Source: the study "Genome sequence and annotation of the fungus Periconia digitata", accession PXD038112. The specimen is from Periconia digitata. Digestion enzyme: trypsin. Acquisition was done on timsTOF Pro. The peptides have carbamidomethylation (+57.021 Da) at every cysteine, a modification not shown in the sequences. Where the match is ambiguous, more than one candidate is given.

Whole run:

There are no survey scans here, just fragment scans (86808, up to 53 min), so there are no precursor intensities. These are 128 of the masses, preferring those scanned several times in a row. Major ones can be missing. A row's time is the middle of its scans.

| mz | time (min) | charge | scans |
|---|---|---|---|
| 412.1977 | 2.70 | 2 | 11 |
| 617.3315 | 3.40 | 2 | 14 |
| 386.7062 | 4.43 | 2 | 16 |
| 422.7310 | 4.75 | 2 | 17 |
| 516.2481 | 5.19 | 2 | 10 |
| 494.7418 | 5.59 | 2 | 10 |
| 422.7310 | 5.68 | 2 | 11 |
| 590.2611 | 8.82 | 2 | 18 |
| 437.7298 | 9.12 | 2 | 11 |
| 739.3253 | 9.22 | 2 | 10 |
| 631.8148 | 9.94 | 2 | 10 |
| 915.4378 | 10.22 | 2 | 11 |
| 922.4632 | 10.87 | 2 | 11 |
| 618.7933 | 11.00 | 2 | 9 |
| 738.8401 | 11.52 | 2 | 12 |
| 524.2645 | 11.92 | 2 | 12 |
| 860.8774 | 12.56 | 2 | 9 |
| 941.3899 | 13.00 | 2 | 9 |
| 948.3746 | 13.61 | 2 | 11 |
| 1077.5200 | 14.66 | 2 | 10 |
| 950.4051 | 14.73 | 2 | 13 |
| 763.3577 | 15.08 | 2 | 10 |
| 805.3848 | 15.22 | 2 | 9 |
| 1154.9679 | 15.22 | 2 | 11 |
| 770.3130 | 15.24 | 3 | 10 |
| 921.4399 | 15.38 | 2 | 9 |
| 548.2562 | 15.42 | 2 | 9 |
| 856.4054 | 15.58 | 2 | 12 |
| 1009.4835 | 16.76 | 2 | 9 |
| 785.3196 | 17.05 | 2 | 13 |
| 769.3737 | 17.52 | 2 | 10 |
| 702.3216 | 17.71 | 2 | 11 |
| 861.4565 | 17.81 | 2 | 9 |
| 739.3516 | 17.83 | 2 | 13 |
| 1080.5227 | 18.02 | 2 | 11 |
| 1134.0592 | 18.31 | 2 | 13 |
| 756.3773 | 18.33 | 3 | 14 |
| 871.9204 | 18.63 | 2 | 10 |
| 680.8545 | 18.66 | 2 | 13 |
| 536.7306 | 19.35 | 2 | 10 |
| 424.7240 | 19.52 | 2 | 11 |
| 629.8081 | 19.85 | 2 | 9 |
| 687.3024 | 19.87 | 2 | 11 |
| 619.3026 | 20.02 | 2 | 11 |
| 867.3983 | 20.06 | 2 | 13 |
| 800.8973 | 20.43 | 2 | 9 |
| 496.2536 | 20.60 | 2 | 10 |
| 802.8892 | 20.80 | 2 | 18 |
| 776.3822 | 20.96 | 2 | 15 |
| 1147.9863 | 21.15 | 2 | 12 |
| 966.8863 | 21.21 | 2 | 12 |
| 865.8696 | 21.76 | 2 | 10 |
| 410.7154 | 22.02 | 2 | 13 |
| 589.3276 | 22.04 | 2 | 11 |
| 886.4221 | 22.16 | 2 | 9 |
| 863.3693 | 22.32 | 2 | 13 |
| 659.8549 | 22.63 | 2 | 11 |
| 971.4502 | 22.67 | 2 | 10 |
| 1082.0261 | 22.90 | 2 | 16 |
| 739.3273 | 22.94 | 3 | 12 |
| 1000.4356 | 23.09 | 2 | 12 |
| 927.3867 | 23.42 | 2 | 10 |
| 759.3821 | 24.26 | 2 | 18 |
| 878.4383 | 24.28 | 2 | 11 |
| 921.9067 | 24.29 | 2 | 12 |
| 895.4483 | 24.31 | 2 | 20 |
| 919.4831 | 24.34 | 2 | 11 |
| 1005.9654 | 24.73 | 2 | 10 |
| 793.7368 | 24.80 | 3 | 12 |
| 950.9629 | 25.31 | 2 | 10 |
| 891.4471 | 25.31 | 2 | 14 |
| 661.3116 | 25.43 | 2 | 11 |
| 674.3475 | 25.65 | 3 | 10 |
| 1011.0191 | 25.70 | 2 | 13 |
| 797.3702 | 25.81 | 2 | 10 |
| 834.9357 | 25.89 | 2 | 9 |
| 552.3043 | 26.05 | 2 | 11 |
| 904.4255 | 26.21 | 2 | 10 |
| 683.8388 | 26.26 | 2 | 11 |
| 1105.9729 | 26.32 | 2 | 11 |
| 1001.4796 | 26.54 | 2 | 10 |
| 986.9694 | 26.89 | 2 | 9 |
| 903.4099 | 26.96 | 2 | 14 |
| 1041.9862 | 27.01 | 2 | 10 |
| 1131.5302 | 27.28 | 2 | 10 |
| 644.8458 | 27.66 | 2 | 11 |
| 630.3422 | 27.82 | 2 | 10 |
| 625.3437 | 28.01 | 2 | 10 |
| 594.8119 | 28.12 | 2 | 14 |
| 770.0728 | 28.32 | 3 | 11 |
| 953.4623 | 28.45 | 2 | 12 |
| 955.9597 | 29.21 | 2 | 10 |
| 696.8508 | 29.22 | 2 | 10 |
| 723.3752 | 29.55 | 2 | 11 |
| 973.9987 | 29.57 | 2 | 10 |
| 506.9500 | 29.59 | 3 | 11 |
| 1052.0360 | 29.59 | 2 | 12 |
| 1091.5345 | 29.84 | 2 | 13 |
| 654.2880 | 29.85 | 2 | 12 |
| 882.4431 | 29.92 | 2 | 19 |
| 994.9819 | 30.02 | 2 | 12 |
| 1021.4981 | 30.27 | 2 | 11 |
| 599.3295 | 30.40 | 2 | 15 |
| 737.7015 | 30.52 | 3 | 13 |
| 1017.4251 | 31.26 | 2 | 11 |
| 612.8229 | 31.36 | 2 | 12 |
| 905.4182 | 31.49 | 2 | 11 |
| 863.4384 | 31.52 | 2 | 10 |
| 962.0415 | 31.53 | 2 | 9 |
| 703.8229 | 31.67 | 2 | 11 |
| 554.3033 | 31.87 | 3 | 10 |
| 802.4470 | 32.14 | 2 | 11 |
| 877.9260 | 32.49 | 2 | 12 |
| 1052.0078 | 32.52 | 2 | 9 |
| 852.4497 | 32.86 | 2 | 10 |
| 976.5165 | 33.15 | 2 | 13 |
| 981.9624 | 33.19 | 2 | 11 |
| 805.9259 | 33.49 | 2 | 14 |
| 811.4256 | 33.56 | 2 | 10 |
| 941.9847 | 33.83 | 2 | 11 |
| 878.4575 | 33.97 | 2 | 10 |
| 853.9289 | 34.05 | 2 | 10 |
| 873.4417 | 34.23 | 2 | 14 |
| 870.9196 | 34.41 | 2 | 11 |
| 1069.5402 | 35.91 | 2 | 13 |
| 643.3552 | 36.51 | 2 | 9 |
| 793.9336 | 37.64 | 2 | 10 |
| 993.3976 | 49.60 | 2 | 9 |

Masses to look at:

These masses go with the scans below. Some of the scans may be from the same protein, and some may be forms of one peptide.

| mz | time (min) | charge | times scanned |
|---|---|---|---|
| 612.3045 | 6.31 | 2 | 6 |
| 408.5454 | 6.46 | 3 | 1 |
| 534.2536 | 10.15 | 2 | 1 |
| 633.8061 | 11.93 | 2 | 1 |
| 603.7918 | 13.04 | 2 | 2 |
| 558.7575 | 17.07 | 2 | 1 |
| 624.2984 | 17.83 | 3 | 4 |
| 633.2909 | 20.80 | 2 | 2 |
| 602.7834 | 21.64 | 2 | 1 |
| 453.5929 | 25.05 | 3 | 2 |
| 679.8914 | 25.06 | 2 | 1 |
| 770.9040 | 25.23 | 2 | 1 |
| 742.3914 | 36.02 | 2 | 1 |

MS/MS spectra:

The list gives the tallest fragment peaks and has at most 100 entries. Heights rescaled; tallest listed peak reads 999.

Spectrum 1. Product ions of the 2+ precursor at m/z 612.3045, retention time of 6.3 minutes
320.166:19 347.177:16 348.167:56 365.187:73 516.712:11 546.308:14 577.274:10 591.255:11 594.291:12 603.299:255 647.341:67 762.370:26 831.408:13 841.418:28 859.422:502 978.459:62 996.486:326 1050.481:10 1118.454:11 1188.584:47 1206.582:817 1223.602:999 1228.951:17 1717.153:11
Fragment ions:
347.177  b3-18
348.167  b3-17
365.187  b3
546.308  y5
577.274  b5
603.299  precursor-18^2+
647.341  y6
762.370  y7
831.408  b8-17
841.418  y8-18
859.422  y8
978.459  y9-18
996.486  y9
1223.602  precursor
Rank 1: QVHPDTGISNR
Estimated confidence: 0.99
Other contenders: n/a
From: Histone H2B (PDIGIT_LOCUS12073, A0A9W4UPU9)

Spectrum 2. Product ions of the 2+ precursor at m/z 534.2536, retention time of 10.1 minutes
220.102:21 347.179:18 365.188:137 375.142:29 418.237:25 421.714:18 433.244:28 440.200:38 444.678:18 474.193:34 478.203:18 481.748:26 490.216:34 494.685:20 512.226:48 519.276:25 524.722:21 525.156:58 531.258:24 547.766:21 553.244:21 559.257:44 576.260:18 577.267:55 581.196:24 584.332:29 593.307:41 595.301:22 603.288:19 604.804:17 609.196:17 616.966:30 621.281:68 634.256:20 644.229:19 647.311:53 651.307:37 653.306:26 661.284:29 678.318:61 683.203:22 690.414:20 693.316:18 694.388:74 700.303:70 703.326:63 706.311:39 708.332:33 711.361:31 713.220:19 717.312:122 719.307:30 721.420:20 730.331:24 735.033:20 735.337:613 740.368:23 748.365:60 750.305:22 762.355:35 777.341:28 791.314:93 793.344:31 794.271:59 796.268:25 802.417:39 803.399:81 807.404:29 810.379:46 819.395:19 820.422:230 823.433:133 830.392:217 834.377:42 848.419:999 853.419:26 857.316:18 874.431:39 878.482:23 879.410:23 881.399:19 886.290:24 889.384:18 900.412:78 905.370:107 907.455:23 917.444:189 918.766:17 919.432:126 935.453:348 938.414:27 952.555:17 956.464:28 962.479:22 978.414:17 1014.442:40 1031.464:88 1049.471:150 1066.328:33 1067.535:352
Against scan 1, this peptide measures about 156.10 Da lighter. Shared peaks include scan 1's b3 and b5. Moved by the same mass: scan 1's y8 to 703.326 (y7 here).
Fragment ions:
347.179  b3-18
365.188  b3
559.257  b5-18
577.267  b5
661.284  b6-17
678.318  b6
703.326  y7
735.337  b7
820.422  a8
848.419  b8
907.455  a9
917.444  b9-18
935.453  b9
Rank 1: QVHPDTGISN
Estimated confidence: 0.98
Other contenders: n/a
From: Histone H2B (PDIGIT_LOCUS12073, A0A9W4UPU9)

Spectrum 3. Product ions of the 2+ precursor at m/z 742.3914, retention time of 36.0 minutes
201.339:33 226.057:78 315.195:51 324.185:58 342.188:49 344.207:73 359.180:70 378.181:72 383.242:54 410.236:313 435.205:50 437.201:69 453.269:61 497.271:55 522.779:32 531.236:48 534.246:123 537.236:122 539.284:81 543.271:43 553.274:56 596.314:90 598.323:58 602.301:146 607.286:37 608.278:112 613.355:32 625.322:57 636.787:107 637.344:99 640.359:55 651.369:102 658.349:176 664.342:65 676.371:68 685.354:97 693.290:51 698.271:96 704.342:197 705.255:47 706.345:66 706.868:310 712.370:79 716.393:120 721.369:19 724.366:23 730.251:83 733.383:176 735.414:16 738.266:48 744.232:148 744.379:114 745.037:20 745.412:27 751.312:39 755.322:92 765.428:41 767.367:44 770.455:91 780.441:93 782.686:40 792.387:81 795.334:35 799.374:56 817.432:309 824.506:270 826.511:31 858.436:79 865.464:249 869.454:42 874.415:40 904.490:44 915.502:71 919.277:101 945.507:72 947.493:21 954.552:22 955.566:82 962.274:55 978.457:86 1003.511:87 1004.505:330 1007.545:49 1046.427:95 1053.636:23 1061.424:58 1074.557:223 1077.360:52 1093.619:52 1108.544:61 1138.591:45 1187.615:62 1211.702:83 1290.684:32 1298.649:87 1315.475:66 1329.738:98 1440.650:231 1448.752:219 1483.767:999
Fragment ions:
410.236  b4
534.246  y5
596.314  int PQIAW
658.349  y12^2+
704.342  y7
706.868  y13^2+
733.383  precursor-18^2+
780.441  b7
817.432  y8
1003.511  y9
1074.557  y10
1187.615  y11
1298.649  y12-17
Rank 1: APQIAWIGLGNMGR
Estimated confidence: 0.99
Other contenders: n/a
From: 6-phosphogluconate dehydrogenase 2 (PDIGIT_LOCUS8668, A0A9W4XKS4)

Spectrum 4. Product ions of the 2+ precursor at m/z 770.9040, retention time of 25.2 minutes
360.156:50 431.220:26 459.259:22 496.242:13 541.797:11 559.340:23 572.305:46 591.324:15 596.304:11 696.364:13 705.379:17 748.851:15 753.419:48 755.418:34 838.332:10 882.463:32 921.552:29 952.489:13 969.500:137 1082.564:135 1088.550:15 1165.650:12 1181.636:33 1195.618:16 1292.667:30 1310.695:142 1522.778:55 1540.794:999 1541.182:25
Fragment ions:
360.156  b3
541.797  y10^2+
559.340  y5
572.305  b5
591.324  y11^2+
696.364  y13-18^2+
705.379  y13^2+
753.419  y7
882.463  y8
969.500  y9
1082.564  y10
1181.636  y11
1292.667  y12-18
1310.695  y12
1540.794  precursor
Rank 1: MVEVLSEGHVLAEK
Estimated confidence: 0.99
Other contenders: n/a
From: 6-phosphogluconate dehydrogenase 2 (PDIGIT_LOCUS8668, A0A9W4XKS4)

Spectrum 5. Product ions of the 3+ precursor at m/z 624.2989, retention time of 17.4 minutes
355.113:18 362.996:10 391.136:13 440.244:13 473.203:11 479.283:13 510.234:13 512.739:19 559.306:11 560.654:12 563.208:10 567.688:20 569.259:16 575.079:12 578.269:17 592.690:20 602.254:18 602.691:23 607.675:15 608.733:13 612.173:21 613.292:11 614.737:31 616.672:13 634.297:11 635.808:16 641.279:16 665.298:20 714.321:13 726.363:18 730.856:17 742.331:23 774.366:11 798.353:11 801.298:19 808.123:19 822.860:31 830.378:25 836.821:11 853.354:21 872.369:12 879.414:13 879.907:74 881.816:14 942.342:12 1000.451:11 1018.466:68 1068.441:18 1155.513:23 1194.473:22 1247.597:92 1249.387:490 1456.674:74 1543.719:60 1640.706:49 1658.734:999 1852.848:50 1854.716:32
Fragment ions:
569.259  y10-18^2+
578.269  y10^2+
879.414  y16^2+
1000.451  y9-18
1018.466  y9
1155.513  y10
1456.674  y13
1543.719  y14
1658.734  y15
Rank 1: IVDSSTIHPDTSNDLEK
Estimated confidence: 0.80
Other contenders: n/a
From: 6-phosphogluconate dehydrogenase 2 (PDIGIT_LOCUS8668, A0A9W4XKS4), if the peptide is right

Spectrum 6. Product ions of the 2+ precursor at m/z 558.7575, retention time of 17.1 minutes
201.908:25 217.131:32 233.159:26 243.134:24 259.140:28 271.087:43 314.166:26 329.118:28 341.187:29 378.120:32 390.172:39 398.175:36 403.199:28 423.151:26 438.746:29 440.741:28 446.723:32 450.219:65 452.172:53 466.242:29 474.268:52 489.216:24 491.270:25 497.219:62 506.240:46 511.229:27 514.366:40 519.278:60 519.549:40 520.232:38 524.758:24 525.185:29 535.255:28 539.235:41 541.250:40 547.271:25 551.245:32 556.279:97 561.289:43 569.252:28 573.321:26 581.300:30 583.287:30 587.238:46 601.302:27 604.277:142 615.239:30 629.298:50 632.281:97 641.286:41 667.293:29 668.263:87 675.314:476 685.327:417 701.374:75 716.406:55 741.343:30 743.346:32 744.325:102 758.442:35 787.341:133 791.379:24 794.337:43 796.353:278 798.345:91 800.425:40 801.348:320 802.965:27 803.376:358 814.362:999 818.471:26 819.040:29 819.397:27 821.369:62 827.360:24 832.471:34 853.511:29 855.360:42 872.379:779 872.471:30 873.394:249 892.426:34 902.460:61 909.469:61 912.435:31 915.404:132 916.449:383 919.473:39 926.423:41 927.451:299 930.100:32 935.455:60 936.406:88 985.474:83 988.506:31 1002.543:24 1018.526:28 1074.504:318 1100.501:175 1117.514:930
Fragment ions:
466.242  y3
629.298  y4
744.325  y5
801.348  y6
855.360  y7-17
872.379  y7
985.474  y8
Rank 1: MLAGDYYQR
Estimated confidence: 0.90
Other contenders: n/a
From: 6-phosphogluconate dehydrogenase 2 (PDIGIT_LOCUS8668, A0A9W4XKS4)

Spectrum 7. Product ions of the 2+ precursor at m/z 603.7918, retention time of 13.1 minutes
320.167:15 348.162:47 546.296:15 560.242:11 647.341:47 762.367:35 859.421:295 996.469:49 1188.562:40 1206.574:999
Relative to scan 1, the neutral mass is about 17.03 Da lighter. The peaks in common include scan 1's y5, y6, y7, y8 and y9. Shifted by that mass: that scan's b3 to 348.162, b5 to 560.242.
Fragment ions:
320.167  a3
348.162  b3
546.296  y5
560.242  b5
647.341  y6
762.367  y7
859.421  y8
996.469  y9
1206.574  precursor
Rank 1: [Gln->pyro-Glu]-QVHPDTGISNR
Estimated confidence: 0.99
Other contenders: n/a
From: Histone H2B (PDIGIT_LOCUS12073, A0A9W4UPU9)

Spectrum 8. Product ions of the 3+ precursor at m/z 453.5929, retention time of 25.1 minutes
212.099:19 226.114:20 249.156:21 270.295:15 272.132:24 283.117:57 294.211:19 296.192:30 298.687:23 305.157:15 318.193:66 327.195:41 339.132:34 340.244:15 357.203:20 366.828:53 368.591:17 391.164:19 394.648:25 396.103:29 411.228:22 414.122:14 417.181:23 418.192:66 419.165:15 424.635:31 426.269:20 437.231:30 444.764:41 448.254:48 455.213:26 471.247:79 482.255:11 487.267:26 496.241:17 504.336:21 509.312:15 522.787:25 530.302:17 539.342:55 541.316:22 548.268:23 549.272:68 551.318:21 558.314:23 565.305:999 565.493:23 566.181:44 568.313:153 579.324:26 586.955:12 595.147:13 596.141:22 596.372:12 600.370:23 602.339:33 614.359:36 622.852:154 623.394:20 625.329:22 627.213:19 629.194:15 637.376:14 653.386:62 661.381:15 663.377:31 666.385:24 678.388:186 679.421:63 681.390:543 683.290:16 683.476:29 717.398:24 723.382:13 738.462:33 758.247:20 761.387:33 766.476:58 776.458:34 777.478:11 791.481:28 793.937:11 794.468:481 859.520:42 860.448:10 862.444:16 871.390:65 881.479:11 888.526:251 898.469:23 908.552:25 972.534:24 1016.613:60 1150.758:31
Fragment ions:
272.132  y2-17
444.764  y7^2+
471.247  b5
548.268  y4-17
565.305  y4
568.313  b6
600.370  int PLILY
614.359  y10-17^2+
663.377  b7-18
678.388  y5
681.390  b7
766.476  a8
776.458  b8-18
791.481  y6
794.468  b8
888.526  y7
1016.613  y8
Rank 1: GGLDKPLILYNR
Estimated confidence: 0.90
Other contenders: n/a
From: 6-phosphogluconate dehydrogenase 2 (PDIGIT_LOCUS8668, A0A9W4XKS4)

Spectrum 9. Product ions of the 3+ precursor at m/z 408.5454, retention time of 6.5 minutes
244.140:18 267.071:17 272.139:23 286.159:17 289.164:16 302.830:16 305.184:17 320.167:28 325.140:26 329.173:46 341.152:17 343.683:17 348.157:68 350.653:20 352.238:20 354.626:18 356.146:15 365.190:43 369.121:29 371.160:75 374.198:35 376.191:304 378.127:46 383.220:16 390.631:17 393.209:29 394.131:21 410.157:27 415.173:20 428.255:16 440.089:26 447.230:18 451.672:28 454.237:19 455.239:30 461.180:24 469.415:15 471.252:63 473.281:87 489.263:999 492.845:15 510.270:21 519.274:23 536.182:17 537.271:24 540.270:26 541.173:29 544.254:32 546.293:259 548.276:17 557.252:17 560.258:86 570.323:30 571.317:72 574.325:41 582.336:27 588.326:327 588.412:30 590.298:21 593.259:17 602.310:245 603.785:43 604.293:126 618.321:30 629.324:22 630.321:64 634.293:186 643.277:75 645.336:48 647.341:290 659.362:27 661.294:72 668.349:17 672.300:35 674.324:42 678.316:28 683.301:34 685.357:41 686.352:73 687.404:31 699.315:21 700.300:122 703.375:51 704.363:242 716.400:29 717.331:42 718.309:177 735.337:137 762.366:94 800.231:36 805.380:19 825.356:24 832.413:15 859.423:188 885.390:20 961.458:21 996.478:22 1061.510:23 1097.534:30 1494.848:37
Same neutral mass as scan 1, at another charge and at about the same time. Recurring here: that scan's b3, y6, y7, y8 and y9.
Fragment ions:
365.190  b3
376.191  y3
546.293  y5
548.276  y10^2+
630.321  y6-17
647.341  y6
661.294  b6-17
678.316  b6
717.331  b7-18
718.309  b7-17
735.337  b7
762.366  y7
859.423  y8
996.478  y9
Rank 1: QVHPDTGISNR
Estimated confidence: 0.90
Other contenders: n/a
From: Histone H2B (PDIGIT_LOCUS12073, A0A9W4UPU9)

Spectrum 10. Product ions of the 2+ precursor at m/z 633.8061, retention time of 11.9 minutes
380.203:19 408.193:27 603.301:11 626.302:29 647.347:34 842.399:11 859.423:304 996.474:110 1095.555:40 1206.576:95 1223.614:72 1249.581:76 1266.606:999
Fragment ions:
380.203  a3
408.193  b3
647.347  y6
842.399  y8-17
859.423  y8
996.474  y9
1095.555  y10
1266.606  precursor
Rank 1: [Carbamyl]-QVHPDTGISNR
Estimated confidence: 0.40
Other contenders: n/a
From: Histone H2B (PDIGIT_LOCUS12073, A0A9W4UPU9), if the peptide is right

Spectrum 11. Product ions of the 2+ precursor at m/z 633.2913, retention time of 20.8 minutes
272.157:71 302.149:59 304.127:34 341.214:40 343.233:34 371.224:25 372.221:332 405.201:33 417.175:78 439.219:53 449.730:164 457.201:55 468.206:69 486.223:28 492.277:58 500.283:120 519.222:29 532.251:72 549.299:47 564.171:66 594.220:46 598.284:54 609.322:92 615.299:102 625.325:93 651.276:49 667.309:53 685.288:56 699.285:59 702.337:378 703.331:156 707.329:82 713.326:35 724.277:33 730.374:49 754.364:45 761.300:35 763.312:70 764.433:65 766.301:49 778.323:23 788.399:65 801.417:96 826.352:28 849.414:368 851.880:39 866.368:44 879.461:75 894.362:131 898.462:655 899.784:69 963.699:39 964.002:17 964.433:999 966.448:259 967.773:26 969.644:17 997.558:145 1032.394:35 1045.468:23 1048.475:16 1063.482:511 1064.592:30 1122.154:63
Fragment ions:
302.149  b3
372.221  y4
417.175  b4
500.283  y5
532.251  y10^2+
598.284  y6-17
615.299  y6
651.276  b6
702.337  y7
766.301  b7
849.414  y8
866.368  a8
894.362  b8
964.433  y9
1045.468  y10-18
1063.482  y10
Rank 1: AMVDFSDQPAGK
Estimated confidence: 0.99
Other contenders: n/a
From: 6-phosphogluconate dehydrogenase 2 (PDIGIT_LOCUS8668, A0A9W4XKS4)

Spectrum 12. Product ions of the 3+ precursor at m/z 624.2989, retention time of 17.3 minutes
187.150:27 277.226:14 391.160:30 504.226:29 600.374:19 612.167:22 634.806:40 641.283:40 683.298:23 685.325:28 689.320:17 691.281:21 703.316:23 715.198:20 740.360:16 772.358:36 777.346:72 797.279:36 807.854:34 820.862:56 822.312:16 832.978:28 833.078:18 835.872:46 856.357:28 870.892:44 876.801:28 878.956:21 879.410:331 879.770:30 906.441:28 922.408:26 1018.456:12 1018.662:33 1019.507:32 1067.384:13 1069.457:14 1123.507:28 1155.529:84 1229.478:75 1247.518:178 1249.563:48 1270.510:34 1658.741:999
Fragment ions:
634.806  y11^2+
685.325  y12^2+
772.358  y14^2+
820.862  y15-18^2+
870.892  y16-17^2+
879.410  y16^2+
1018.456  y9
1155.529  y10
1658.741  y15
Rank 1: IVDSSTIHPDTSNDLEK
Estimated confidence: 0.90
Other contenders: n/a
From: 6-phosphogluconate dehydrogenase 2 (PDIGIT_LOCUS8668, A0A9W4XKS4)

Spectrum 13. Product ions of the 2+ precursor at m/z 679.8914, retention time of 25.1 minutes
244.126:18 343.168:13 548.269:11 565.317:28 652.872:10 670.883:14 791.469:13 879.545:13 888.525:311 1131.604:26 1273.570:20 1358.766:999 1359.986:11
The same neutral mass as scan 8, in a different charge state and at about the same time. Shared peaks include that scan's y4, y6 and y7.
Fragment ions:
343.168  b4
565.317  y4
670.883  precursor-18^2+
791.469  y6
888.525  y7
Rank 1: GGLDKPLILYNR
Estimated confidence: 0.90
Other contenders: n/a
From: 6-phosphogluconate dehydrogenase 2 (PDIGIT_LOCUS8668, A0A9W4XKS4)

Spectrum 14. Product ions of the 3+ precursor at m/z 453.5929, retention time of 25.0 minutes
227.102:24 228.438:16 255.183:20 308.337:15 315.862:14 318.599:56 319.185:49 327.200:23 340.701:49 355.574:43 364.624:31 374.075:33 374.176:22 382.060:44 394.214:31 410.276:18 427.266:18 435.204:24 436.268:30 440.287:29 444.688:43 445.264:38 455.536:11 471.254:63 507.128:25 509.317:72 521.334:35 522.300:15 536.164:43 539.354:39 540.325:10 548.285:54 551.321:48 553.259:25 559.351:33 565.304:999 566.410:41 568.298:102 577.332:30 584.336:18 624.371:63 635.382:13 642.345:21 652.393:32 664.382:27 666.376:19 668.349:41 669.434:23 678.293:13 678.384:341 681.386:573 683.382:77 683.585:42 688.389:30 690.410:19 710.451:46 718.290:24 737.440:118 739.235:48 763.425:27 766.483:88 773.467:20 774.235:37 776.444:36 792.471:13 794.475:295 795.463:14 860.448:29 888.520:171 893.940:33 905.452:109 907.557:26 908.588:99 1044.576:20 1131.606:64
The same precursor as scan 8 and at about the same time. The peaks in common include scan 8's b5, b7, b8, y4, y5 and y7.
Fragment ions:
435.204  y3-17
471.254  b5
548.285  y4-17
565.304  y4
568.298  b6
678.384  y5
681.386  b7
776.444  b8-18
794.475  b8
888.520  y7
907.557  b9
Rank 1: GGLDKPLILYNR
Estimated confidence: 0.90
Other contenders: n/a
From: 6-phosphogluconate dehydrogenase 2 (PDIGIT_LOCUS8668, A0A9W4XKS4)

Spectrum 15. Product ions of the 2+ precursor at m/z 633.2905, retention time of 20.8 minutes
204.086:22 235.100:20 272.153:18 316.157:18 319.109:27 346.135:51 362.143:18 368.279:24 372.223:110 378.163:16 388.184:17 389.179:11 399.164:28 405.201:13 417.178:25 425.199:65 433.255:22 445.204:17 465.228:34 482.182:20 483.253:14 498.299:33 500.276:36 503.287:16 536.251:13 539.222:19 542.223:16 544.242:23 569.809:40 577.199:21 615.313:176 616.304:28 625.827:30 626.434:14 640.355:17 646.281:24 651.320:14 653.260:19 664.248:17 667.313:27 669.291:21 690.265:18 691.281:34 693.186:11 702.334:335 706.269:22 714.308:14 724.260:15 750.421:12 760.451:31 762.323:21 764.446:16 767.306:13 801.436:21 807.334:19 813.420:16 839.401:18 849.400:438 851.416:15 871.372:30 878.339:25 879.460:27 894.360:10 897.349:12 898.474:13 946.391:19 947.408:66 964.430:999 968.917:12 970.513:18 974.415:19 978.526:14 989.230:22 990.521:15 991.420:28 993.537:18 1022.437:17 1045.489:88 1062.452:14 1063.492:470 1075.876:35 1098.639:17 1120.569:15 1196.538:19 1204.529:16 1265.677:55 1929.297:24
Same precursor as scan 11 and at about the same time. The peaks in common include that scan's b8, y4, y5, y6, y7, y8, y9 and y10.
Fragment ions:
372.223  y4
399.164  b4-18
417.178  b4
425.199  y8^2+
483.253  y5-17
500.276  y5
615.313  y6
702.334  y7
849.400  y8
894.360  b8
947.408  y9-17
964.430  y9
991.420  b9
1045.489  y10-18
1062.452  b10
1063.492  y10
Rank 1: AMVDFSDQPAGK
Estimated confidence: 0.99
Other contenders: n/a
From: 6-phosphogluconate dehydrogenase 2 (PDIGIT_LOCUS8668, A0A9W4XKS4)

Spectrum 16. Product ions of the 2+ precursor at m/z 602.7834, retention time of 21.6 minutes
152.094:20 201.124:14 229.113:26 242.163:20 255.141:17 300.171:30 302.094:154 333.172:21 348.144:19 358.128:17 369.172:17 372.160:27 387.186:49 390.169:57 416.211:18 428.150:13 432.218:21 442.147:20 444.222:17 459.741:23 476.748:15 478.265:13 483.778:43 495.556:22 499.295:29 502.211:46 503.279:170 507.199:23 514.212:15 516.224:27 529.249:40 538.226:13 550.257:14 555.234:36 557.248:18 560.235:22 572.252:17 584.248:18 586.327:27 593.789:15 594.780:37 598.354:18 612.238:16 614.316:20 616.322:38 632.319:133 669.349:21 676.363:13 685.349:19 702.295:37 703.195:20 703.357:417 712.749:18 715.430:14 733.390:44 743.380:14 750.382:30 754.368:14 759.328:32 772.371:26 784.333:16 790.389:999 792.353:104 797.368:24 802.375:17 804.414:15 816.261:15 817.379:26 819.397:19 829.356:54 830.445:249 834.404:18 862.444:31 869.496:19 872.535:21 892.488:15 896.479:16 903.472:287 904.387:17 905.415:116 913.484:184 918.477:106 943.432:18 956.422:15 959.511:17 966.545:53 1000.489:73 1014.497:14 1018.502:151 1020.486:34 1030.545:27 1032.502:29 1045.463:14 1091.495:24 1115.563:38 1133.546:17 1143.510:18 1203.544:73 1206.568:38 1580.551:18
Fragment ions:
201.124  int LS
302.094  b3
333.172  y3
387.186  y8-17^2+
502.211  b5
503.279  y5
555.234  b6-18
614.316  y6-18
632.319  y6
685.349  y7-18
702.295  b7
703.357  y7
772.371  y8-18
790.389  y8
797.368  b8-18
903.472  y9
943.432  b10
1000.489  y10-18
1018.502  y10
Rank 1: ADDLSAELGADK
Estimated confidence: 0.99
Other contenders: n/a
From: 6-phosphogluconate dehydrogenase 2 (PDIGIT_LOCUS8668, A0A9W4XKS4)

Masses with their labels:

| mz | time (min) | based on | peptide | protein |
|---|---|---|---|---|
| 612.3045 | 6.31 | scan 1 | QVHPDTGISNR | Histone H2B (A0A9W4UPU9) |
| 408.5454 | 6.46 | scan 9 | QVHPDTGISNR | Histone H2B (A0A9W4UPU9) |
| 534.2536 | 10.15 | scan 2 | QVHPDTGISN | Histone H2B (A0A9W4UPU9) |
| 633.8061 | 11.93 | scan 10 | [Carbamyl]-QVHPDTGISNR (only a guess) | Histone H2B (A0A9W4UPU9), if the peptide is right |
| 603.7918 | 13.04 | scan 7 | [Gln->pyro-Glu]-QVHPDTGISNR | Histone H2B (A0A9W4UPU9) |
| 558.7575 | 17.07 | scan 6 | MLAGDYYQR | 6-phosphogluconate dehydrogenase 2 (A0A9W4XKS4) |
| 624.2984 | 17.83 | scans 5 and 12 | IVDSSTIHPDTSNDLEK | 6-phosphogluconate dehydrogenase 2 (A0A9W4XKS4) |
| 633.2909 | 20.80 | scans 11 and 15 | AMVDFSDQPAGK | 6-phosphogluconate dehydrogenase 2 (A0A9W4XKS4) |
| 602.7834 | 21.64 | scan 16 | ADDLSAELGADK | 6-phosphogluconate dehydrogenase 2 (A0A9W4XKS4) |
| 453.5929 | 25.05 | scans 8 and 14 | GGLDKPLILYNR | 6-phosphogluconate dehydrogenase 2 (A0A9W4XKS4) |
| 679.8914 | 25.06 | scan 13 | GGLDKPLILYNR | 6-phosphogluconate dehydrogenase 2 (A0A9W4XKS4) |
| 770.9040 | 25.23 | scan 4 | MVEVLSEGHVLAEK | 6-phosphogluconate dehydrogenase 2 (A0A9W4XKS4) |
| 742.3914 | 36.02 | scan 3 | APQIAWIGLGNMGR | 6-phosphogluconate dehydrogenase 2 (A0A9W4XKS4) |

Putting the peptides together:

- Scans 1, 2, 7 and 9: 2 peptides of Histone H2B (PDIGIT_LOCUS12073, A0A9W4UPU9). These scans cover residues 59-69 of its 139 residues. Scan 10 may belong here too.
- Scans 3, 4, 6, 8, 11, 12, 13, 14, 15 and 16: 7 peptides of 6-phosphogluconate dehydrogenase 2 (PDIGIT_LOCUS8668, A0A9W4XKS4). These scans cover residues 2-15, 25-36, 41-52, 96-112, 163-174, 189-202 and 229-237 of its 307 residues. Scan 5 may belong here too.